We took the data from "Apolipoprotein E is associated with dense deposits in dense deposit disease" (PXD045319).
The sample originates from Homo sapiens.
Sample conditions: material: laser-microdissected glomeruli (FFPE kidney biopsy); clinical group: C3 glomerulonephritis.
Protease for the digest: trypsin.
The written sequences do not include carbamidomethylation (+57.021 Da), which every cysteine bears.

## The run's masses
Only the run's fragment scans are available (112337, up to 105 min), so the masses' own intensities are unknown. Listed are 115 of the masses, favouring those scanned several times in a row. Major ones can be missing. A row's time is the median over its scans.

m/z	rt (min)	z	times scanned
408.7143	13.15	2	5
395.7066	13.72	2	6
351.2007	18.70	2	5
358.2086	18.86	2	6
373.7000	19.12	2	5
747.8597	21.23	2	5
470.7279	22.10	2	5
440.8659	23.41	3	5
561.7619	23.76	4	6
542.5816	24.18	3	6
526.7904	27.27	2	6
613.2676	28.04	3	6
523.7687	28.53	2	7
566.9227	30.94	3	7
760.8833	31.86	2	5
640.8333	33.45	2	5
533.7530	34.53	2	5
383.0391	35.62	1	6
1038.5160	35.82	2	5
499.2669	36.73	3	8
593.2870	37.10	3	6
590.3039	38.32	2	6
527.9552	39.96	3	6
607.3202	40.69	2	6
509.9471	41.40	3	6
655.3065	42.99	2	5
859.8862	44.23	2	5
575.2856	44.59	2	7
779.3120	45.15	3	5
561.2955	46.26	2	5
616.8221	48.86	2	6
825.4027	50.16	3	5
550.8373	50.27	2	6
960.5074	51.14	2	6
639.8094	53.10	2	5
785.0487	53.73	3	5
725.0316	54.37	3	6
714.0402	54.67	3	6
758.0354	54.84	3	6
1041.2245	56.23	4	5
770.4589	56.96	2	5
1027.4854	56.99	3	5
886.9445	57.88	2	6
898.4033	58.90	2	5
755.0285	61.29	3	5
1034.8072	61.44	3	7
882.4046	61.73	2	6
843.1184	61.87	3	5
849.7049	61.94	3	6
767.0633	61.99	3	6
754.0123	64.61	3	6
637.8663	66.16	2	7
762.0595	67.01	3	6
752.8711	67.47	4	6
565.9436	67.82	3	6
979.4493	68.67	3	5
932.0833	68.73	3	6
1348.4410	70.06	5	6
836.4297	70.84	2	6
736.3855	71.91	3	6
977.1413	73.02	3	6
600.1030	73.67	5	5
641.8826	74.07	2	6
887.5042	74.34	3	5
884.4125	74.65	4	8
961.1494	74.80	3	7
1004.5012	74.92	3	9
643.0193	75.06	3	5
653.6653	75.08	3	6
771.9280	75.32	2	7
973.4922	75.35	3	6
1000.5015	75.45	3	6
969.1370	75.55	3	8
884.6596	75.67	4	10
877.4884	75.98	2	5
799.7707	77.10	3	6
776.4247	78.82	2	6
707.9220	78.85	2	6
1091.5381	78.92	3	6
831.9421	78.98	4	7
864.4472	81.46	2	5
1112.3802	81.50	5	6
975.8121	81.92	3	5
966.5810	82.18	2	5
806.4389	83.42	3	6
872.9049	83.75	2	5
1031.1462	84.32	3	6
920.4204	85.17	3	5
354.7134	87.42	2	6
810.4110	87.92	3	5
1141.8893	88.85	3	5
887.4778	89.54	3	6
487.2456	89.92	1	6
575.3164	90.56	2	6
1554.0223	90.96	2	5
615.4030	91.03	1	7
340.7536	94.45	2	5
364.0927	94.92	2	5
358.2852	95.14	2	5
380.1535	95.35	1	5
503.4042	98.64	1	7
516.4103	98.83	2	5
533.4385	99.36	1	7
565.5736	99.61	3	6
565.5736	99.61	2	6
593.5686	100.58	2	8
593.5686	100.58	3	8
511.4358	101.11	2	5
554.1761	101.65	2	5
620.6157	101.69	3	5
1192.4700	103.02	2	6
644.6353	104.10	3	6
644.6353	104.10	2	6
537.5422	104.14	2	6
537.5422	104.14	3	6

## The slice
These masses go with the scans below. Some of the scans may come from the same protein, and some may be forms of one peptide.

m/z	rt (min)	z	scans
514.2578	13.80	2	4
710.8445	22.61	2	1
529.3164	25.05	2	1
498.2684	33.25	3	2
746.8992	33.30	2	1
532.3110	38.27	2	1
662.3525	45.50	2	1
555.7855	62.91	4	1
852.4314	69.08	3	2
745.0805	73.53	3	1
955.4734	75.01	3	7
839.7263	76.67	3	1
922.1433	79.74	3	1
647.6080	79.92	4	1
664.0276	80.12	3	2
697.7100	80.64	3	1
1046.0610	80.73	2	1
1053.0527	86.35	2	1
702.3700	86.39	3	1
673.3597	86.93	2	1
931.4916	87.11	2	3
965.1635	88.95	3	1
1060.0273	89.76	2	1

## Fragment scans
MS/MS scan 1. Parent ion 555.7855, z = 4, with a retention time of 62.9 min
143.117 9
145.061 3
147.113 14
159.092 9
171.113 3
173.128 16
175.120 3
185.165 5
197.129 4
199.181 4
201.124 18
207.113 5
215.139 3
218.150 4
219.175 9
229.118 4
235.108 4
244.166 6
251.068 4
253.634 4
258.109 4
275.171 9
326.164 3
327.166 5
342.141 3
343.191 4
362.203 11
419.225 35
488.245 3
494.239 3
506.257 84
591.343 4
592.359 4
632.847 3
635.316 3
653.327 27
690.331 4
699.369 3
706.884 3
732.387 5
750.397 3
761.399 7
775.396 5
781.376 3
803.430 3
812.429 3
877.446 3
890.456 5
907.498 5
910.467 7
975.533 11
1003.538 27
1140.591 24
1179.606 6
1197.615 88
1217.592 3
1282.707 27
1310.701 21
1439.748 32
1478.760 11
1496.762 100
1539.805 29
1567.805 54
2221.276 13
Identified fragments: 147.113 is y1 +K, 218.150 is y2 +A, 275.171 is y3 +G, 362.203 is y4 +S, 419.225 is y5 +G, 653.327 is y7 +FS, 327.166 is y7++, 781.376 is y9 +GA, 1217.592 is y13, 343.191 is b2 +WR, 506.257 is b3 +Y, 690.331 is b5 +PS, 803.430 is b6 +L, 890.456 is b7 +S, 1003.538 is b8 +L, 1140.591 is b9 +H, 1197.615 is b10 +G, 1310.701 is b11 +I, 1439.748 is b12 +E, 1496.762 is b13 +G, 1567.805 is b14 +A, 201.124 is y2-NH3, 635.316 is y7-H2O, 326.164 is b2-NH3, 488.245 is b3-H2O, 1179.606 is b10-H2O, 1478.760 is b13-H2O, 775.396 is b14-H2O++, 1282.707 is a11, 1539.805 is a14, 143.117 is internal GI-CO, 145.061 is internal SG, 171.113 is internal GI, 207.113 is internal FS-CO, 235.108 is internal FS, 258.109 is internal EGA, 159.092 is imm W
Call: WRYPSLSLHGIEGAFSGSGAK (0.99)

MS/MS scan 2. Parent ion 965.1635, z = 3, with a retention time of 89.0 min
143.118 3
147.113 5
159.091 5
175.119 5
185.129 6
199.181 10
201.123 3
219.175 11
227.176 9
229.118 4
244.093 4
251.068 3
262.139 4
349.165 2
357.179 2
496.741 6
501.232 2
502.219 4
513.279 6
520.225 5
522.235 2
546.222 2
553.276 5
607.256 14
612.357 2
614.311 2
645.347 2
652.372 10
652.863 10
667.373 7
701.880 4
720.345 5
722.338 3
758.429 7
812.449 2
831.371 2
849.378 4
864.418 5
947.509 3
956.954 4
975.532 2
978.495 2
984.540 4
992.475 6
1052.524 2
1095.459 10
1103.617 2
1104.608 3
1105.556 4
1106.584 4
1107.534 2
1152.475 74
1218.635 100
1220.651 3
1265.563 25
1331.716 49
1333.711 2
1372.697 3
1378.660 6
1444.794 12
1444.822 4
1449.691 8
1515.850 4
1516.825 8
Identified fragments: -
Call: unknown

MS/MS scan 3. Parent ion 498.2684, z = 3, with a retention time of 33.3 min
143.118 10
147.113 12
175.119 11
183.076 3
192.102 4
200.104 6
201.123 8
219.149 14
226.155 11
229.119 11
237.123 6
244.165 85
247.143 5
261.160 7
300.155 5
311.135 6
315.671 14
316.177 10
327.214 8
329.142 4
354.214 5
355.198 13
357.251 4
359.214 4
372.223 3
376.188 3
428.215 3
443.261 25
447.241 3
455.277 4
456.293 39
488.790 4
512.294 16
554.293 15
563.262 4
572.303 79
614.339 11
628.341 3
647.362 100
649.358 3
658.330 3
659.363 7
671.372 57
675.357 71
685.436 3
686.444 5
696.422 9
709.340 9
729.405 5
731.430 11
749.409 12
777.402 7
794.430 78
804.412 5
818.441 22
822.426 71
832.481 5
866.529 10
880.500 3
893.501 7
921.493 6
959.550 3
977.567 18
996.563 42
Identified fragments: 147.113 is y1 +K, 244.165 is y2 +P, 372.223 is y3 +Q, 443.261 is y4 +A, 572.303 is y5 +E, 671.372 is y6 +V, 818.441 is y7 +F, 327.214 is b3 +GLR, 455.277 is b4 +Q, 512.294 is b5 +G, 675.357 is b6 +Y, 822.426 is b7 +F, 921.493 is b8 +V, 226.155 is y2-H2O, 354.214 is y3-H2O, 355.198 is y3-NH3, 554.293 is y5-H2O, 658.330 is b6-NH3, 804.412 is b7-H2O, 143.118 is a2, 647.362 is a6, 794.430 is a7, 893.501 is a8, 200.104 is internal AQ, 201.123 is internal VE-CO, 219.149 is internal FV-CO, 229.119 is internal VE, 247.143 is internal FV, 300.155 is internal VEA, 376.188 is internal FVE, 428.215 is internal VEAQ
Call: GLRQGYFVEAQPK (0.99)

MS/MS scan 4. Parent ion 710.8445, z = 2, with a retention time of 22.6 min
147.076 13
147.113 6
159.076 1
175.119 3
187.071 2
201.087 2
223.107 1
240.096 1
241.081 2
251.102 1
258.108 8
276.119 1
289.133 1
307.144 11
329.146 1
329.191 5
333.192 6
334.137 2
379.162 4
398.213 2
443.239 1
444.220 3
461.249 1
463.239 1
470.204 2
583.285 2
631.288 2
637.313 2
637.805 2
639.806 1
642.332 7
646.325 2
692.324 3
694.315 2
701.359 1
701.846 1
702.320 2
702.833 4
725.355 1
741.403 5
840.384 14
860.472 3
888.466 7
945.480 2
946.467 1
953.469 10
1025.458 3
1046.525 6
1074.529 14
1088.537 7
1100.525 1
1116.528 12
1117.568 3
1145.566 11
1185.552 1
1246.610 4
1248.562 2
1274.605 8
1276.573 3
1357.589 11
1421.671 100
Identified fragments: 147.076 is y1 +Q, 276.119 is y2 +E, 642.332 is b5, 741.403 is b6 +V, 888.466 is b7 +F, 945.480 is b8 +G, 1074.529 is b9 +E, 1145.566 is b10 +A, 1274.605 is b11 +E, 637.805 is b11++, 258.108 is y2-H2O, 329.146 is y3-H2O, 860.472 is a7, 1117.568 is a10, 1246.610 is a11, 701.846 is precursor-H2O++, 702.320 is precursor-NH3++, 334.137 is internal FGE
Call: RKQNDVFGEAEQ (0.99)
Likely co-fragmented peptide: GSPRPTEDLYCK, charge 2, m/z 711.84; its peaks: 147.113 is y1, 307.144 is y2, 398.213 is b4, 470.204 is y3, 583.285 is y4, 725.355 is b7, 840.384 is b8, 953.469 is b9, 1025.458 is y8, 1116.528 is b10

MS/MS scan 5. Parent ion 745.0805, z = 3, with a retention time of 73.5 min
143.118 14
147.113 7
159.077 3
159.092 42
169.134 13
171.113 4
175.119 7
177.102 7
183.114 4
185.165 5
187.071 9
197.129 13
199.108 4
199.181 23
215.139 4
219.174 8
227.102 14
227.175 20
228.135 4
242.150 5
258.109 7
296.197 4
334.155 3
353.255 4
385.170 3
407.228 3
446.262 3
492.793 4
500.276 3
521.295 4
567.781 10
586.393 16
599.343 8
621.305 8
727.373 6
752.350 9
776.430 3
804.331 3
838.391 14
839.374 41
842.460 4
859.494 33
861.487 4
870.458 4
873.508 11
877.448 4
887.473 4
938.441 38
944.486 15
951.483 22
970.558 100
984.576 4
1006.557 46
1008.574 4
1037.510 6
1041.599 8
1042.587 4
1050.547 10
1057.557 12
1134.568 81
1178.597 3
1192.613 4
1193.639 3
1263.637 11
Identified fragments: 147.113 is y1 +K, 586.393 is y5, 873.508 is y8 +ESA, 970.558 is y9 +P, 1041.599 is y10 +A, 521.295 is y10++, 500.276 is b4, 599.343 is b5 +V, 859.494 is b7 +FI, 1006.557 is b8 +F, 842.460 is b7-NH3, 353.255 is internal PLK[Methyl], 385.170 is internal APES, 159.092 is imm W
Call: K[Methyl]EDLVFIFWAPESAPLK[Methyl]SK (0.85)

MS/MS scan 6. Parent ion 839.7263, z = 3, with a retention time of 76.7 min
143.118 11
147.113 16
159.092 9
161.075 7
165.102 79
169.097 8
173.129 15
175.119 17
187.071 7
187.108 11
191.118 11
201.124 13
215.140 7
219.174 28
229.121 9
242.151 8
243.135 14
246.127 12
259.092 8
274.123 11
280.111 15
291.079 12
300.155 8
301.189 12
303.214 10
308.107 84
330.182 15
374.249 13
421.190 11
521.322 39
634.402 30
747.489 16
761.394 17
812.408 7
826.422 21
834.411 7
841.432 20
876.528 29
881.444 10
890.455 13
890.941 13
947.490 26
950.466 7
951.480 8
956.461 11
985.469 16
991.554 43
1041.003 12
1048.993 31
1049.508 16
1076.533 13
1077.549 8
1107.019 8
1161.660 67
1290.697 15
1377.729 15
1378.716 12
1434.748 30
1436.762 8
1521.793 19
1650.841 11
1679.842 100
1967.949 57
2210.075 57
Identified fragments: 147.113 is y1 +K, 303.214 is y2 +R, 374.249 is y3 +A, 521.322 is y4 +F, 634.402 is y5 +I, 747.489 is y6 +L, 876.528 is y7 +E, 991.554 is y8 +D, 1161.660 is y10 +GL, 1290.697 is y11 +E, 1377.729 is y12 +S, 1434.748 is y13 +G, 1521.793 is y14 +S, 761.394 is y14++, 1650.841 is y15 +E, 890.455 is y16++ +E, 1967.949 is y18 +GM, 1048.993 is y19++ +E, 2210.075 is y20 +L, 308.107 is b2 +FC, 421.190 is b3 +L, 881.444 is y16-H2O++, 280.111 is a2, 187.071 is internal EG, 215.140 is internal LE-CO, 243.135 is internal LE, 246.127 is internal CL-CO, 259.092 is internal EE, 274.123 is internal CL, 300.155 is internal LEG
Call: FCLEGMEESGSEGLDELIFARK (0.99)

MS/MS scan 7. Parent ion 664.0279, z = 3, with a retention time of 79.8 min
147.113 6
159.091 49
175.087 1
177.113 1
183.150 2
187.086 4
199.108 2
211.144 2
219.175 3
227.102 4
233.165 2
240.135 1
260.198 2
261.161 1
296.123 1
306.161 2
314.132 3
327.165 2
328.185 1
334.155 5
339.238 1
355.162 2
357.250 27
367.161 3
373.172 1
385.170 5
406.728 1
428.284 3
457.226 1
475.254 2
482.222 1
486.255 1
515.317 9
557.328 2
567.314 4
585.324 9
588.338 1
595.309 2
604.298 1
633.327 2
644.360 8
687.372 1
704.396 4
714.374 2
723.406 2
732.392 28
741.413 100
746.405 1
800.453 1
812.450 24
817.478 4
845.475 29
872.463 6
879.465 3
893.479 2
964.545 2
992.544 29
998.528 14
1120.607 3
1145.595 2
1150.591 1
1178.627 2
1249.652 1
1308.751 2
Identified fragments: 147.113 is y1 +K, 260.198 is y2 +L, 357.250 is y3 +P, 428.284 is y4 +A, 515.317 is y5 +S, 644.360 is y6 +E, 741.413 is y7 +P, 812.450 is y8 +A, 406.728 is y8++, 998.528 is y9 +W, 1145.595 is y10 +F, 373.172 is b3 +KED, 187.086 is b3++, 486.255 is b4 +L, 585.324 is b5 +V, 732.392 is b6 +F, 845.475 is b7 +I, 992.544 is b8 +F, 1178.627 is b9 +W, 1249.652 is b10 +A, 339.238 is y3-H2O, 723.406 is y7-H2O, 800.453 is y14-H2O++, 240.135 is b2-H2O, 355.162 is b3-H2O, 567.314 is b5-H2O, 714.374 is b6-H2O, 557.328 is a5, 704.396 is a6, 817.478 is a7, 964.545 is a8, 183.150 is internal PL-CO, 199.108 is internal PE-CO, 211.144 is internal PL, 227.102 is internal PE, 233.165 is internal FI-CO, 261.161 is internal FI, 296.123 is internal PES-H2O, 306.161 is internal FW-CO, 314.132 is internal PES, 328.185 is internal DLV, 334.155 is internal FW, 385.170 is internal APES, 457.226 is internal EDLV, 475.254 is internal DLVF, 482.222 is internal PESAP, 595.309 is internal PESAPL, 159.091 is imm W
Call: KEDLVFIFWAPESAPLK (0.99)

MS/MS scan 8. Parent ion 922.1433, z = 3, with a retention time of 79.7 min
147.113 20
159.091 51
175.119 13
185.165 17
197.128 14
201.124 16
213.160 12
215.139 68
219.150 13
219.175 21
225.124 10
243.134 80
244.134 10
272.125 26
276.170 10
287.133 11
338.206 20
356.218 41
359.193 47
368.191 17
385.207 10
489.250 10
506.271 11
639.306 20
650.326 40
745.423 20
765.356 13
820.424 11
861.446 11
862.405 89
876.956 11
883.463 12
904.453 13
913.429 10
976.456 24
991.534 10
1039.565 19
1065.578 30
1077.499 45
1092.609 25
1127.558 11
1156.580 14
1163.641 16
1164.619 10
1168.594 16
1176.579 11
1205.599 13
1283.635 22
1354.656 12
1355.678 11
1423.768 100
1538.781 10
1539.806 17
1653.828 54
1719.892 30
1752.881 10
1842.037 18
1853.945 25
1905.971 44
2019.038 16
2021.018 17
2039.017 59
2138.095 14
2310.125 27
Identified fragments: -
Call: unknown

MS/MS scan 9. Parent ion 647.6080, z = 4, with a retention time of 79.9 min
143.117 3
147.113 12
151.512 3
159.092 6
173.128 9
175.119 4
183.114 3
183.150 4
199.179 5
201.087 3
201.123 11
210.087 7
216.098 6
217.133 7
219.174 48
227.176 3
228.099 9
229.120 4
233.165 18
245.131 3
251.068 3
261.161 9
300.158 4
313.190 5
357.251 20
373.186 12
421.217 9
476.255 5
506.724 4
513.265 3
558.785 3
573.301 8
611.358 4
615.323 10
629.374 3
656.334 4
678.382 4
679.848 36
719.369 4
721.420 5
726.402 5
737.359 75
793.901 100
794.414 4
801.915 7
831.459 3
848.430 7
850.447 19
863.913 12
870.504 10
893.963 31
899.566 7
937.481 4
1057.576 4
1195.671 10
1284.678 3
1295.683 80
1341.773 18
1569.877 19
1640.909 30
Identified fragments: 147.113 is y1 +K, 357.251 is y3 +PL, 899.566 is y8, 1341.773 is y12, 1569.877 is y14 +EV, 1640.909 is y15 +A, 870.504 is y16++ +V, 261.161 is b2 +FL, 476.255 is b4 +SQ, 573.301 is b5 +P, 848.430 is b7 +FQ, 233.165 is a2, 300.158 is internal VAE, 373.186 is internal QPF
Call: FLSQPFQVAEVFTGHMGK[Methyl]LVPLK (0.35)

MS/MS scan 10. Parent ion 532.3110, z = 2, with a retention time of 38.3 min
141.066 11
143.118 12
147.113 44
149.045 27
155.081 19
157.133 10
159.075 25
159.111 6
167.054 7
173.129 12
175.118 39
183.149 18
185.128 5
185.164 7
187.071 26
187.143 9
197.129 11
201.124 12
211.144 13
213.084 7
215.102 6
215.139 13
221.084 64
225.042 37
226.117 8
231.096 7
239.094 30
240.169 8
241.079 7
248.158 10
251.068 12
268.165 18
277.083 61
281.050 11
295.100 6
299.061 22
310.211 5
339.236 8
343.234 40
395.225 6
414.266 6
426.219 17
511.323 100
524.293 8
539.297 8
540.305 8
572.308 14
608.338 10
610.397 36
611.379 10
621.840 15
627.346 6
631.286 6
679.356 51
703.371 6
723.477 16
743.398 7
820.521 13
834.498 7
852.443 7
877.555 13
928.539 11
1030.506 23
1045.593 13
Identified fragments: 147.113 is y1 +K, 343.234 is y3 +PV, 414.266 is y4 +A, 511.323 is y5 +P, 610.397 is y6 +V, 723.477 is y7 +I, 820.521 is y8 +P, 877.555 is y9 +G, 187.071 is b2 +GE, 703.371 is b8-H2O, 159.075 is a2, 268.165 is internal GPI, 310.211 is internal PIV
Call: GEGPIVPAPVK (0.99)

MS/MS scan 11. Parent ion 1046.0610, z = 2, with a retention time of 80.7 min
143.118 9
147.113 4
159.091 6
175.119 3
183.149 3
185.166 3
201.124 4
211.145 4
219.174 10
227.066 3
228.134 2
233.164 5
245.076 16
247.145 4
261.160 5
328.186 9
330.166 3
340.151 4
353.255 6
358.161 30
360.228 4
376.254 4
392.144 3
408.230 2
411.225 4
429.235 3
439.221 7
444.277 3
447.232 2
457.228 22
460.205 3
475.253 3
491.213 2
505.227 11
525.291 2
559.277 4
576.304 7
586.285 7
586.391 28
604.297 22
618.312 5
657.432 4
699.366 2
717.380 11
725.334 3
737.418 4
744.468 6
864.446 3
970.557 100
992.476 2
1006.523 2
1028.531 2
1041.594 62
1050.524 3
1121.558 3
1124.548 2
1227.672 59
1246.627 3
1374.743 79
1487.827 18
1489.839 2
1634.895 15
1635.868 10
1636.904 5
Relative to scan 5, the neutral mass is about 142.11 Da lighter. Shared peaks include that scan's y1, y5, y9 and y10. Shifted by that mass: that scan's b4 to 358.161 (b3 here), b5 to 457.228 (b4 here), b7 to 717.380 (b6 here), b8 to 864.446 (b7 here).
Identified fragments: 147.113 is y1 +K, 376.254 is y3 +K[Methyl]S, 586.391 is y5 +PL, 657.432 is y6 +A, 744.468 is y7 +S, 970.557 is y9 +PE, 1041.594 is y10 +A, 1227.672 is y11 +W, 1374.743 is y12 +F, 1487.827 is y13 +I, 1634.895 is y14 +F, 245.076 is b2 +ED, 358.161 is b3 +L, 457.228 is b4 +V, 604.297 is b5 +F, 717.380 is b6 +I, 864.446 is b7 +F, 1050.524 is b8 +W, 1121.558 is b9 +A, 227.066 is b2-H2O, 340.151 is b3-H2O, 439.221 is b4-H2O, 586.285 is b5-H2O, 699.366 is b6-H2O, 330.166 is a3, 429.235 is a4, 576.304 is a5, 183.149 is internal PL-CO, 211.145 is internal PL, 233.164 is internal FI-CO, 247.145 is internal VF, 261.160 is internal FI, 328.186 is internal DLV, 353.255 is internal PLK[Methyl], 360.228 is internal LVF, 408.230 is internal FIF, 475.253 is internal DLVF, 159.091 is imm W
Call: EDLVFIFWAPESAPLK[Methyl]SK (0.80); EDLVFIFWAPESAPLKSK[Methyl] (0.05)
These differ only in where the modification sits.

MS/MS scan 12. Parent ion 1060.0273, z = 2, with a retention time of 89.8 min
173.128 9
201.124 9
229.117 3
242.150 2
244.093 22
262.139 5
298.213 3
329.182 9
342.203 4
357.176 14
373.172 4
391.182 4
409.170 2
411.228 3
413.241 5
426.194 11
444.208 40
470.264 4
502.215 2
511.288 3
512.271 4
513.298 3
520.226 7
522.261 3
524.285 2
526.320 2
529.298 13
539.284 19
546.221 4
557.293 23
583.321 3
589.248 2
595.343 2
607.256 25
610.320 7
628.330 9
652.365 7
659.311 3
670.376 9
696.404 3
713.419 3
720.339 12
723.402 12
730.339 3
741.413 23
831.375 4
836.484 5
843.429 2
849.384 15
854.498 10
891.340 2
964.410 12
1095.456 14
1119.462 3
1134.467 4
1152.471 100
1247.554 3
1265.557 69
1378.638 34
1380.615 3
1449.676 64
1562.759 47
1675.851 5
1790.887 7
Identified fragments: 262.139 is y2 +DK, 391.182 is y3 +E, 520.226 is y4 +E, 607.256 is y5 +S, 720.339 is y6 +L, 849.384 is y7 +E, 964.410 is y8 +D, 1095.456 is y9 +M, 1152.471 is y10 +G, 1265.557 is y11 +L, 1378.638 is y12 +I, 1449.676 is y13 +A, 1562.759 is y14 +I, 1675.851 is y15 +I, 1790.887 is y16 +D, 201.124 is b2 +SL, 329.182 is b3 +Q, 444.208 is b4 +D, 557.293 is b5 +I, 670.376 is b6 +I, 741.413 is b7 +A, 854.498 is b8 +I, 373.172 is y3-H2O, 502.215 is y4-H2O, 589.248 is y5-H2O, 831.375 is y7-H2O, 1134.467 is y10-H2O, 1247.554 is y11-H2O, 426.194 is b4-H2O, 539.284 is b5-H2O, 652.365 is b6-H2O, 723.402 is b7-H2O, 836.484 is b8-H2O, 173.128 is a2, 529.298 is a5, 713.419 is a7, 229.117 is internal DI, 242.150 is internal LQ, 244.093 is internal QD, 298.213 is internal IIA, 342.203 is internal DII, 357.176 is internal LQD, 413.241 is internal DIIA, 470.264 is internal LQDI
Call: SLQDIIAILGMDELSEEDK (0.99)

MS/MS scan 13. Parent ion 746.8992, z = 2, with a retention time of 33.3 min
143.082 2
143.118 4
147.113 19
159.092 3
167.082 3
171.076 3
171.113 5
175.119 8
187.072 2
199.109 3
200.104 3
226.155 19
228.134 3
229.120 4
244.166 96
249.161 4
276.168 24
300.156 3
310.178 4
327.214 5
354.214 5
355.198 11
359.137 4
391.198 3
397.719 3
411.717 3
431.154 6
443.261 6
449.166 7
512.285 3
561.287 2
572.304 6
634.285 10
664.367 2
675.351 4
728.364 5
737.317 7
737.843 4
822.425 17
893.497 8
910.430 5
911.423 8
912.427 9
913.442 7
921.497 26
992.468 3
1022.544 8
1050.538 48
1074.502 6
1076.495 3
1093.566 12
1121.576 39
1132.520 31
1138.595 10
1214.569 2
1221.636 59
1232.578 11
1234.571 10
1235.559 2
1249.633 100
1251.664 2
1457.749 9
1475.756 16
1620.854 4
Same neutral mass as scan 3, at another charge and at about the same time. The peaks in common include scan 3's b3, b6, b7, b8, y1, y2, y4 and y5.
Identified fragments: 147.113 is y1 +K, 244.166 is y2 +P, 443.261 is y4 +AQ, 572.304 is y5 +E, 171.113 is b2 +GL, 327.214 is b3 +R, 675.351 is b6 +QGY, 822.425 is b7 +F, 411.717 is b7++, 921.497 is b8 +V, 1050.538 is b9 +E, 1121.576 is b10 +A, 561.287 is b10++, 1249.633 is b11 +Q, 226.155 is y2-H2O, 354.214 is y3-H2O, 355.198 is y3-NH3, 143.118 is a2, 893.497 is a8, 1022.544 is a9, 1221.636 is a11, 200.104 is internal AQ, 229.120 is internal VE, 300.156 is internal VEA
Call: GLRQGYFVEAQPK (0.99)

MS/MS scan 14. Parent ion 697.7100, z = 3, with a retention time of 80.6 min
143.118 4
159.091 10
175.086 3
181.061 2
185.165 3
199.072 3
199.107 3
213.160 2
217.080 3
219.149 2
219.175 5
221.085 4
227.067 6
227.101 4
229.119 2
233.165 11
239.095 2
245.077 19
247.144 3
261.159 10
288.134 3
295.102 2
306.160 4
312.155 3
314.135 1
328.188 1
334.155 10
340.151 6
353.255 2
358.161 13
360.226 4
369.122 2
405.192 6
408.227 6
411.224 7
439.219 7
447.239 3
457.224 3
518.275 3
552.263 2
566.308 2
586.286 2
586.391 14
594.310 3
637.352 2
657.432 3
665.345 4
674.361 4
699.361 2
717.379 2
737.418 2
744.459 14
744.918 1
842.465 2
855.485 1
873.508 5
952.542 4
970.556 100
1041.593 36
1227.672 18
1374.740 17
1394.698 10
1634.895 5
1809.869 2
Identified fragments: 586.391 is y5, 657.432 is y6 +A, 744.459 is y7 +S, 873.508 is y8 +E, 970.556 is y9 +P, 1041.593 is y10 +A, 1227.672 is y11 +W, 1374.740 is y12 +F, 1634.895 is y14 +FI, 245.077 is b2 +ED, 358.161 is b3 +L, 457.224 is b4 +V, 717.379 is b6 +FI, 855.485 is y8-H2O, 952.542 is y9-H2O, 227.067 is b2-H2O, 340.151 is b3-H2O, 439.219 is b4-H2O, 586.286 is b5-H2O, 217.080 is a2, 185.165 is internal LV-CO, 199.107 is internal PE-CO, 213.160 is internal LV, 219.149 is internal VF-CO, 227.101 is internal PE, 229.119 is internal DL, 233.165 is internal FI-CO, 247.144 is internal VF, 261.159 is internal FI, 306.160 is internal FW-CO, 314.135 is internal PES, 328.188 is internal DLV, 334.155 is internal FW, 353.255 is internal PLK[Methyl], 360.226 is internal LVF, 405.192 is internal FWA, 408.227 is internal FIF, 447.239 is internal IFW, 518.275 is internal IFWA, 594.310 is internal FIFW, 159.091 is imm W
Call: EDLVFIFWAPESAPLK[Methyl]SK (0.45); EDLVFIFWAPESAPLKSK[Methyl] (0.40)
These differ only in where the modification sits.

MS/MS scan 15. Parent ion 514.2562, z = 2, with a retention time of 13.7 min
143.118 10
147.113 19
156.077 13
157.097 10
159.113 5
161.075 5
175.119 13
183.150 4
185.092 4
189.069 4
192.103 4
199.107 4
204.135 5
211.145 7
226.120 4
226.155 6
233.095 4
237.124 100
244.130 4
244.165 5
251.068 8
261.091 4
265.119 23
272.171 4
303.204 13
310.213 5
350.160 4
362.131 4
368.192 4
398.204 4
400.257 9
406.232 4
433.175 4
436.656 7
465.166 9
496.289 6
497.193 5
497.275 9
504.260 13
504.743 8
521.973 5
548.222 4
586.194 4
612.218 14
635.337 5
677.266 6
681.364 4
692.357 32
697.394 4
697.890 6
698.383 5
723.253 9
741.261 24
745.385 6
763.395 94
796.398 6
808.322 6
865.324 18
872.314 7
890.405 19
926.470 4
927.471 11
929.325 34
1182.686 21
Identified fragments: 147.113 is y1 +K, 406.232 is y4 +SAT, 635.337 is y7 +GTA, 692.357 is y8 +G, 763.395 is y9 +A, 926.470 is y10 +Y, 265.119 is b2 +TY, 745.385 is y9-H2O, 237.124 is a2
Call: TYAGGTASATK (0.99)
Likely co-fragmented peptide: VGMEDM[Oxidation]GHH, charge 2, m/z 514.70; its peaks: 156.077 is y1, 157.097 is b2, 350.160 is y3, 497.193 is y4, 612.218 is y5, 741.261 is y6, 929.325 is y8

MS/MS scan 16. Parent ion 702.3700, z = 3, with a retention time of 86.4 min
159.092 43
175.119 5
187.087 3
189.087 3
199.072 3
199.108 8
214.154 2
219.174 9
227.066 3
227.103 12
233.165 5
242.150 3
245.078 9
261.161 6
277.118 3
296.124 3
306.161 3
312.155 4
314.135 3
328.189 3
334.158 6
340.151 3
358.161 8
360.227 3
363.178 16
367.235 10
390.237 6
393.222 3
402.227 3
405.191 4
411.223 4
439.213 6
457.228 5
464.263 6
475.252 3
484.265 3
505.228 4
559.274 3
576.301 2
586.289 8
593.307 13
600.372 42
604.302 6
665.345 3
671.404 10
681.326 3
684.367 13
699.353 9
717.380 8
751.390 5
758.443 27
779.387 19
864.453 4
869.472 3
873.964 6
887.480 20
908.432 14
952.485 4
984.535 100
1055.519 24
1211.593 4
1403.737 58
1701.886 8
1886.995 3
Identified fragments: 390.237 is y3 +K[Formyl]SK, 600.372 is y5 +PL, 671.404 is y6 +A, 758.443 is y7 +S, 887.480 is y8 +E, 984.535 is y9 +P, 245.078 is b2 +ED, 358.161 is b3 +L, 457.228 is b4 +V, 604.302 is b5 +F, 717.380 is b6 +I, 864.453 is b7 +F, 869.472 is y8-H2O, 484.265 is y9-NH3++, 227.066 is b2-H2O, 340.151 is b3-H2O, 439.213 is b4-H2O, 586.289 is b5-H2O, 576.301 is a5, 199.108 is internal PE-CO, 227.103 is internal PE, 233.165 is internal FI-CO, 261.161 is internal FI, 296.124 is internal PES-H2O, 306.161 is internal FW-CO, 314.135 is internal PES, 328.189 is internal DLV, 334.158 is internal FW, 360.227 is internal LVF, 367.235 is internal PLK[Formyl], 405.191 is internal FWA, 475.252 is internal DLVF, 159.092 is imm W
Call: EDLVFIFWAPESAPLK[Formyl]SK (0.70); EDLVFIFWAPESAPLKSK[Formyl] (0.15)
These differ only in where the modification sits.

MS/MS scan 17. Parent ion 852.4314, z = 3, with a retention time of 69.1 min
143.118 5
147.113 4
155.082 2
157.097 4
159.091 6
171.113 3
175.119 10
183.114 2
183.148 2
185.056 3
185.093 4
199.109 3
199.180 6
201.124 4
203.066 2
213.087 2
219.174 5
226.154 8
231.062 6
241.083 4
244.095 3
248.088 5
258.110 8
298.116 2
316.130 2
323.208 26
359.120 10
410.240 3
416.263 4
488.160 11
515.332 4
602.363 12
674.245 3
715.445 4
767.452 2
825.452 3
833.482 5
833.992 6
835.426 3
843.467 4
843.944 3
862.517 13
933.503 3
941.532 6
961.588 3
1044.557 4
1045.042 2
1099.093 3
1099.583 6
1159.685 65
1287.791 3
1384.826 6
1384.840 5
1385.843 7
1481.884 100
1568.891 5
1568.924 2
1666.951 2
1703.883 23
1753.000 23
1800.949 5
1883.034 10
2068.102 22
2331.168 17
Identified fragments: 175.119 is y1 +R, 515.332 is y5, 602.363 is y6 +S, 715.445 is y7 +I, 862.517 is y8 +F, 961.588 is y9 +V, 1159.685 is y11 +PT, 1287.791 is y12 +K, 1384.826 is y13 +P, 1481.884 is y14 +P, 1568.924 is y15 +S, 833.482 is y16++ +P, 1753.000 is y17 +S, 941.532 is y18++ +E, 2068.102 is y19 +W, 1099.093 is y20++ +E, 231.062 is b2 +DD, 359.120 is b3 +Q, 488.160 is b4 +E, 674.245 is b5 +W, 203.066 is a2, 157.097 is internal GV, 171.113 is internal PT-CO, 183.114 is internal TV-H2O, 185.093 is internal SP, 199.109 is internal PT, 201.124 is internal TV, 226.154 is internal PK, 244.095 is internal DQ, 258.110 is internal QE, 316.130 is internal EW, 323.208 is internal PPK, 410.240 is internal SPPK, 159.091 is imm W
Call: DDQEWESPSPPKPTVFISGVIAR (0.98)

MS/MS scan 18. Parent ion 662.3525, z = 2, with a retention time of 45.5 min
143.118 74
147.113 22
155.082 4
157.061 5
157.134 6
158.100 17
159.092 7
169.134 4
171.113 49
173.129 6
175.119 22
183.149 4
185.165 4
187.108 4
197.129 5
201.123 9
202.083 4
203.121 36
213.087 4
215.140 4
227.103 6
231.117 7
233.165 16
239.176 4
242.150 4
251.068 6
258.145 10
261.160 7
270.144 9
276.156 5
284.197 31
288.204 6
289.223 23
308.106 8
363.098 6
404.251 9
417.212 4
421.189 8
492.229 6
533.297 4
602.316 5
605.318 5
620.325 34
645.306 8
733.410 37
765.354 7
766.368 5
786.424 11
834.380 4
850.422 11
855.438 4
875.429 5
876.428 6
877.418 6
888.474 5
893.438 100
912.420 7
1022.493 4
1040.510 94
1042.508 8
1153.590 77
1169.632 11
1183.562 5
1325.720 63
Identified fragments: 147.113 is y1 +K, 289.223 is y2 +K[Methyl], 404.251 is y3 +D, 533.297 is y4 +E, 620.325 is y5 +S, 733.410 is y6 +L, 893.438 is y7 +C, 1040.510 is y8 +F, 1153.590 is y9 +L, 171.113 is b2 +AV, 284.197 is b3 +L, 602.316 is y5-H2O, 875.429 is y7-H2O, 1022.493 is y8-H2O, 143.118 is a2, 173.129 is internal LS-CO, 201.123 is internal LS, 233.165 is internal LF-CO, 258.145 is internal DK[Methyl], 261.160 is internal LF, 308.106 is internal FC, 421.189 is internal LFC
Call: AVLFCLSEDK[Methyl]K (0.85); AVLFCLSEDKK[Methyl] (0.05)
These differ only in where the modification sits.

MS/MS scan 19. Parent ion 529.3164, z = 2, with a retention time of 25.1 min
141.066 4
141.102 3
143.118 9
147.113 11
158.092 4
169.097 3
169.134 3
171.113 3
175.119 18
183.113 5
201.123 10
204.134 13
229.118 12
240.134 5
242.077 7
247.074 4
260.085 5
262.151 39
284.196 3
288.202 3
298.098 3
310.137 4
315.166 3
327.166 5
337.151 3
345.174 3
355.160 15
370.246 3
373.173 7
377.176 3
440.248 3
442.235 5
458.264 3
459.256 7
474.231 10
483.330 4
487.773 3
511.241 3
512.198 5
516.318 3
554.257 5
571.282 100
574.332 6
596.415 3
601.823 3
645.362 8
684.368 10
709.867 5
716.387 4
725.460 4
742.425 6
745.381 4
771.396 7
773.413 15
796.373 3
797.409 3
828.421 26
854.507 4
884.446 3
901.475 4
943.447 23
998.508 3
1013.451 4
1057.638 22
Identified fragments: 147.113 is y1 +K, 204.134 is y2 +G, 458.264 is y8++, 370.246 is b3 +K[Methyl]NI, 483.330 is b4 +I, 596.415 is b5 +L, 725.460 is b6 +E, 854.507 is b7 +E, 315.166 is y3-H2O, 240.134 is b2-NH3
Call: K[Methyl]NIILEEGK (0.40)

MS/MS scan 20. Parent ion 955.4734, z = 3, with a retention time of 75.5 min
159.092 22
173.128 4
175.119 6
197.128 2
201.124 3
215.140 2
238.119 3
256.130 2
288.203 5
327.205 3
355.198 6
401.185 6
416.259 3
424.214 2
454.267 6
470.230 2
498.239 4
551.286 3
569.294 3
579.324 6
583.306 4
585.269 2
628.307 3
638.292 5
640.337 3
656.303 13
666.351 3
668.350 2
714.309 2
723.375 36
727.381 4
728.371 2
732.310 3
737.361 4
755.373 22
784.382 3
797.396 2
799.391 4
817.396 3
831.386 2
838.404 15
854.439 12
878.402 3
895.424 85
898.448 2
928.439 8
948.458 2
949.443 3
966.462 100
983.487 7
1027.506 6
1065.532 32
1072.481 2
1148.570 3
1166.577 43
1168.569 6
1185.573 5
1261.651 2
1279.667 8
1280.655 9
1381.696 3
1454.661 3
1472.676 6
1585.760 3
Identified fragments: -
Call: no confident match

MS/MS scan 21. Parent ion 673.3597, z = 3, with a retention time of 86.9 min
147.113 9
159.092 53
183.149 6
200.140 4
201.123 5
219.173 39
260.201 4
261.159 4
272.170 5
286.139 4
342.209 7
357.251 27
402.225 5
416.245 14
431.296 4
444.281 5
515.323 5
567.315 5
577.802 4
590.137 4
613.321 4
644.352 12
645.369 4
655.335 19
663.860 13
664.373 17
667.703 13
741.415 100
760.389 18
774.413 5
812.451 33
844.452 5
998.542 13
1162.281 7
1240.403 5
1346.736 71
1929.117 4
Relative to scan 7, this peptide measures about 28.00 Da heavier. Shared peaks include scan 7's y1, y2, y3, y5, y6, y7, y8 and y9. Shifted by that mass: scan 7's b5 to 613.321, b6 to 760.389.
Identified fragments: 147.113 is y1 +K, 260.201 is y2 +L, 357.251 is y3 +P, 515.323 is y5 +SA, 644.352 is y6 +E, 741.415 is y7 +P, 812.451 is y8 +A, 998.542 is y9 +W, 286.139 is b2 +K[Formyl]E, 613.321 is b5 +DLV, 760.389 is b6 +F, 261.159 is internal FI, 159.092 is imm W
Call: K[Formyl]EDLVFIFWAPESAPLK (0.70); [Formyl]-KEDLVFIFWAPESAPLK (0.20)
These differ only in where the modification sits.

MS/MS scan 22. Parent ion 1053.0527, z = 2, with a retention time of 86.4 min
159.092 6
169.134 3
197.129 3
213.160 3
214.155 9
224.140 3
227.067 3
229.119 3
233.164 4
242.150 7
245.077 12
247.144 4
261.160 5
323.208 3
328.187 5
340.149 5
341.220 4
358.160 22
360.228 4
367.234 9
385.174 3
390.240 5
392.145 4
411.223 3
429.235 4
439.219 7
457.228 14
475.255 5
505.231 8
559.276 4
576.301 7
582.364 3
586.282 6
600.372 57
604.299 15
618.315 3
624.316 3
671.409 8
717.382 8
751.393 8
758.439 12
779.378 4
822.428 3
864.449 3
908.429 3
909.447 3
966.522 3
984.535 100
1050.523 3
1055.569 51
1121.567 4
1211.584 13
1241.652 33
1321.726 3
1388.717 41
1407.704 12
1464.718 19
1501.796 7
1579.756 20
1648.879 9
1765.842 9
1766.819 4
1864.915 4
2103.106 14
Identified fragments: 600.372 is y5, 671.409 is y6 +A, 758.439 is y7 +S, 984.535 is y9 +PE, 1055.569 is y10 +A, 1241.652 is y11 +W, 1388.717 is y12 +F, 1501.796 is y13 +I, 1648.879 is y14 +F, 245.077 is b2 +ED, 358.160 is b3 +L, 457.228 is b4 +V, 604.299 is b5 +F, 717.382 is b6 +I, 864.449 is b7 +F, 1050.523 is b8 +W, 1121.567 is b9 +A, 582.364 is y5-H2O, 966.522 is y9-H2O, 227.067 is b2-H2O, 340.149 is b3-H2O, 439.219 is b4-H2O, 586.282 is b5-H2O, 429.235 is a4, 576.301 is a5, 213.160 is internal LV, 229.119 is internal DL, 233.164 is internal FI-CO, 247.144 is internal VF, 261.160 is internal FI, 328.187 is internal DLV, 360.228 is internal LVF, 367.234 is internal PLK[Formyl], 385.174 is internal APES, 475.255 is internal DLVF, 159.092 is imm W
Call: EDLVFIFWAPESAPLK[Formyl]SK (0.85); EDLVFIFWAPESAPLKSK[Formyl] (0.05)
These differ only in where the modification sits.

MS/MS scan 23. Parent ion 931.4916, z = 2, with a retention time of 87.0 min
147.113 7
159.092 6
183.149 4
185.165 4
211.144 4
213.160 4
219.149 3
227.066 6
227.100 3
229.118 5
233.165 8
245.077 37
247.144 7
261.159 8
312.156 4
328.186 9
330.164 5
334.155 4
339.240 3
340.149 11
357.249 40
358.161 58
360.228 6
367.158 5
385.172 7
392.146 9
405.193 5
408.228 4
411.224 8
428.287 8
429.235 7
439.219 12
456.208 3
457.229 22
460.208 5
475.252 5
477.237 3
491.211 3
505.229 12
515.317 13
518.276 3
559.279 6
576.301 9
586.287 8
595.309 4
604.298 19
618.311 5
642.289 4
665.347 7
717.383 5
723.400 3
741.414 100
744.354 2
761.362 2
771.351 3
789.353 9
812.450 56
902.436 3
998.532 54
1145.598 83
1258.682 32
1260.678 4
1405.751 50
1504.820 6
Relative to scan 7, this peptide measures about 128.09 Da lighter. Shared peaks include scan 7's y1, y3, y4, y5, y7, y8, y9 and y10. Shifted by that mass: scan 7's b3 to 245.077 (b2 here), b4 to 358.161 (b3 here), b5 to 457.229 (b4 here), b6 to 604.298 (b5 here), b7 to 717.383 (b6 here).
Identified fragments: 147.113 is y1 +K, 357.249 is y3 +PL, 428.287 is y4 +A, 515.317 is y5 +S, 741.414 is y7 +PE, 812.450 is y8 +A, 998.532 is y9 +W, 1145.598 is y10 +F, 1258.682 is y11 +I, 1405.751 is y12 +F, 1504.820 is y13 +V, 245.077 is b2 +ED, 358.161 is b3 +L, 457.229 is b4 +V, 604.298 is b5 +F, 717.383 is b6 +I, 339.240 is y3-H2O, 723.400 is y7-H2O, 227.066 is b2-H2O, 340.149 is b3-H2O, 439.219 is b4-H2O, 586.287 is b5-H2O, 330.164 is a3, 429.235 is a4, 576.301 is a5, 183.149 is internal PL-CO, 185.165 is internal LV-CO, 211.144 is internal PL, 213.160 is internal LV, 219.149 is internal VF-CO, 229.118 is internal DL, 233.165 is internal FI-CO, 247.144 is internal VF, 261.159 is internal FI, 328.186 is internal DLV, 334.155 is internal FW, 360.228 is internal LVF, 385.172 is internal APES, 405.193 is internal FWA, 408.228 is internal FIF, 475.252 is internal DLVF, 518.276 is internal IFWA, 595.309 is internal PESAPL, 159.092 is imm W
Call: EDLVFIFWAPESAPLK (0.99)

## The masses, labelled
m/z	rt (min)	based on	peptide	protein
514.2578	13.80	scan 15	TYAGGTASATK	CAST
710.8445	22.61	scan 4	RKQNDVFGEAEQ	GDI1
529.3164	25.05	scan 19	K[Methyl]NIILEEGK (only a guess)	CFL1, if the peptide is right
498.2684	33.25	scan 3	GLRQGYFVEAQPK	APCS
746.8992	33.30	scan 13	GLRQGYFVEAQPK	APCS
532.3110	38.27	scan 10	GEGPIVPAPVK	MAP6
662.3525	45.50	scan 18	AVLFCLSEDK[Methyl]K (site uncertain)	CFL1
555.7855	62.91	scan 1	WRYPSLSLHGIEGAFSGSGAK	CNDP2
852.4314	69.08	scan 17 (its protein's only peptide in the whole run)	DDQEWESPSPPKPTVFISGVIAR	DAP (rests on one peptide)
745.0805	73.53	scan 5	K[Methyl]EDLVFIFWAPESAPLK[Methyl]SK	CFL1 (or a close relative)
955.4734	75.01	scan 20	unlabelled	-
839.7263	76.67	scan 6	FCLEGMEESGSEGLDELIFARK	CNDP2
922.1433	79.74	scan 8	unlabelled	-
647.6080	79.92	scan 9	FLSQPFQVAEVFTGHMGK[Methyl]LVPLK (only a guess)	ATP5F1B, if the peptide is right
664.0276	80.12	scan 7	KEDLVFIFWAPESAPLK	CFL1 (or a close relative)
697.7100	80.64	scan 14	EDLVFIFWAPESAPLK[Methyl]SK (site uncertain)	CFL1 (or a close relative)
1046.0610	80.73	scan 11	EDLVFIFWAPESAPLK[Methyl]SK (site uncertain)	CFL1 (or a close relative)
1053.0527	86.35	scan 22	EDLVFIFWAPESAPLK[Formyl]SK (site uncertain)	CFL1 (or a close relative)
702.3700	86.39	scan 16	EDLVFIFWAPESAPLK[Formyl]SK (site uncertain)	CFL1 (or a close relative)
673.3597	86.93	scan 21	K[Formyl]EDLVFIFWAPESAPLK (site uncertain)	CFL1 (or a close relative)
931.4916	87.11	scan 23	EDLVFIFWAPESAPLK	CFL1 (or a close relative)
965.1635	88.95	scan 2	unlabelled	-
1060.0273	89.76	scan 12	SLQDIIAILGMDELSEEDK	ATP5F1B

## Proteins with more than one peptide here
- Scans 1 and 6: 2 peptides of Cytosolic non-specific dipeptidase (CNDP2, Q96KP4). These scans cover residues 160-181 and 309-329 of its 475 residues.
- Scans 5, 7, 11, 14, 16, 18, 21, 22 and 23: 5 peptides of Cofilin-1 (CFL1, P23528). These scans cover residues 35-45 and 96-114 of its 166 residues. 4 of the peptides could also come from a close relative. Scan 19 may belong here too.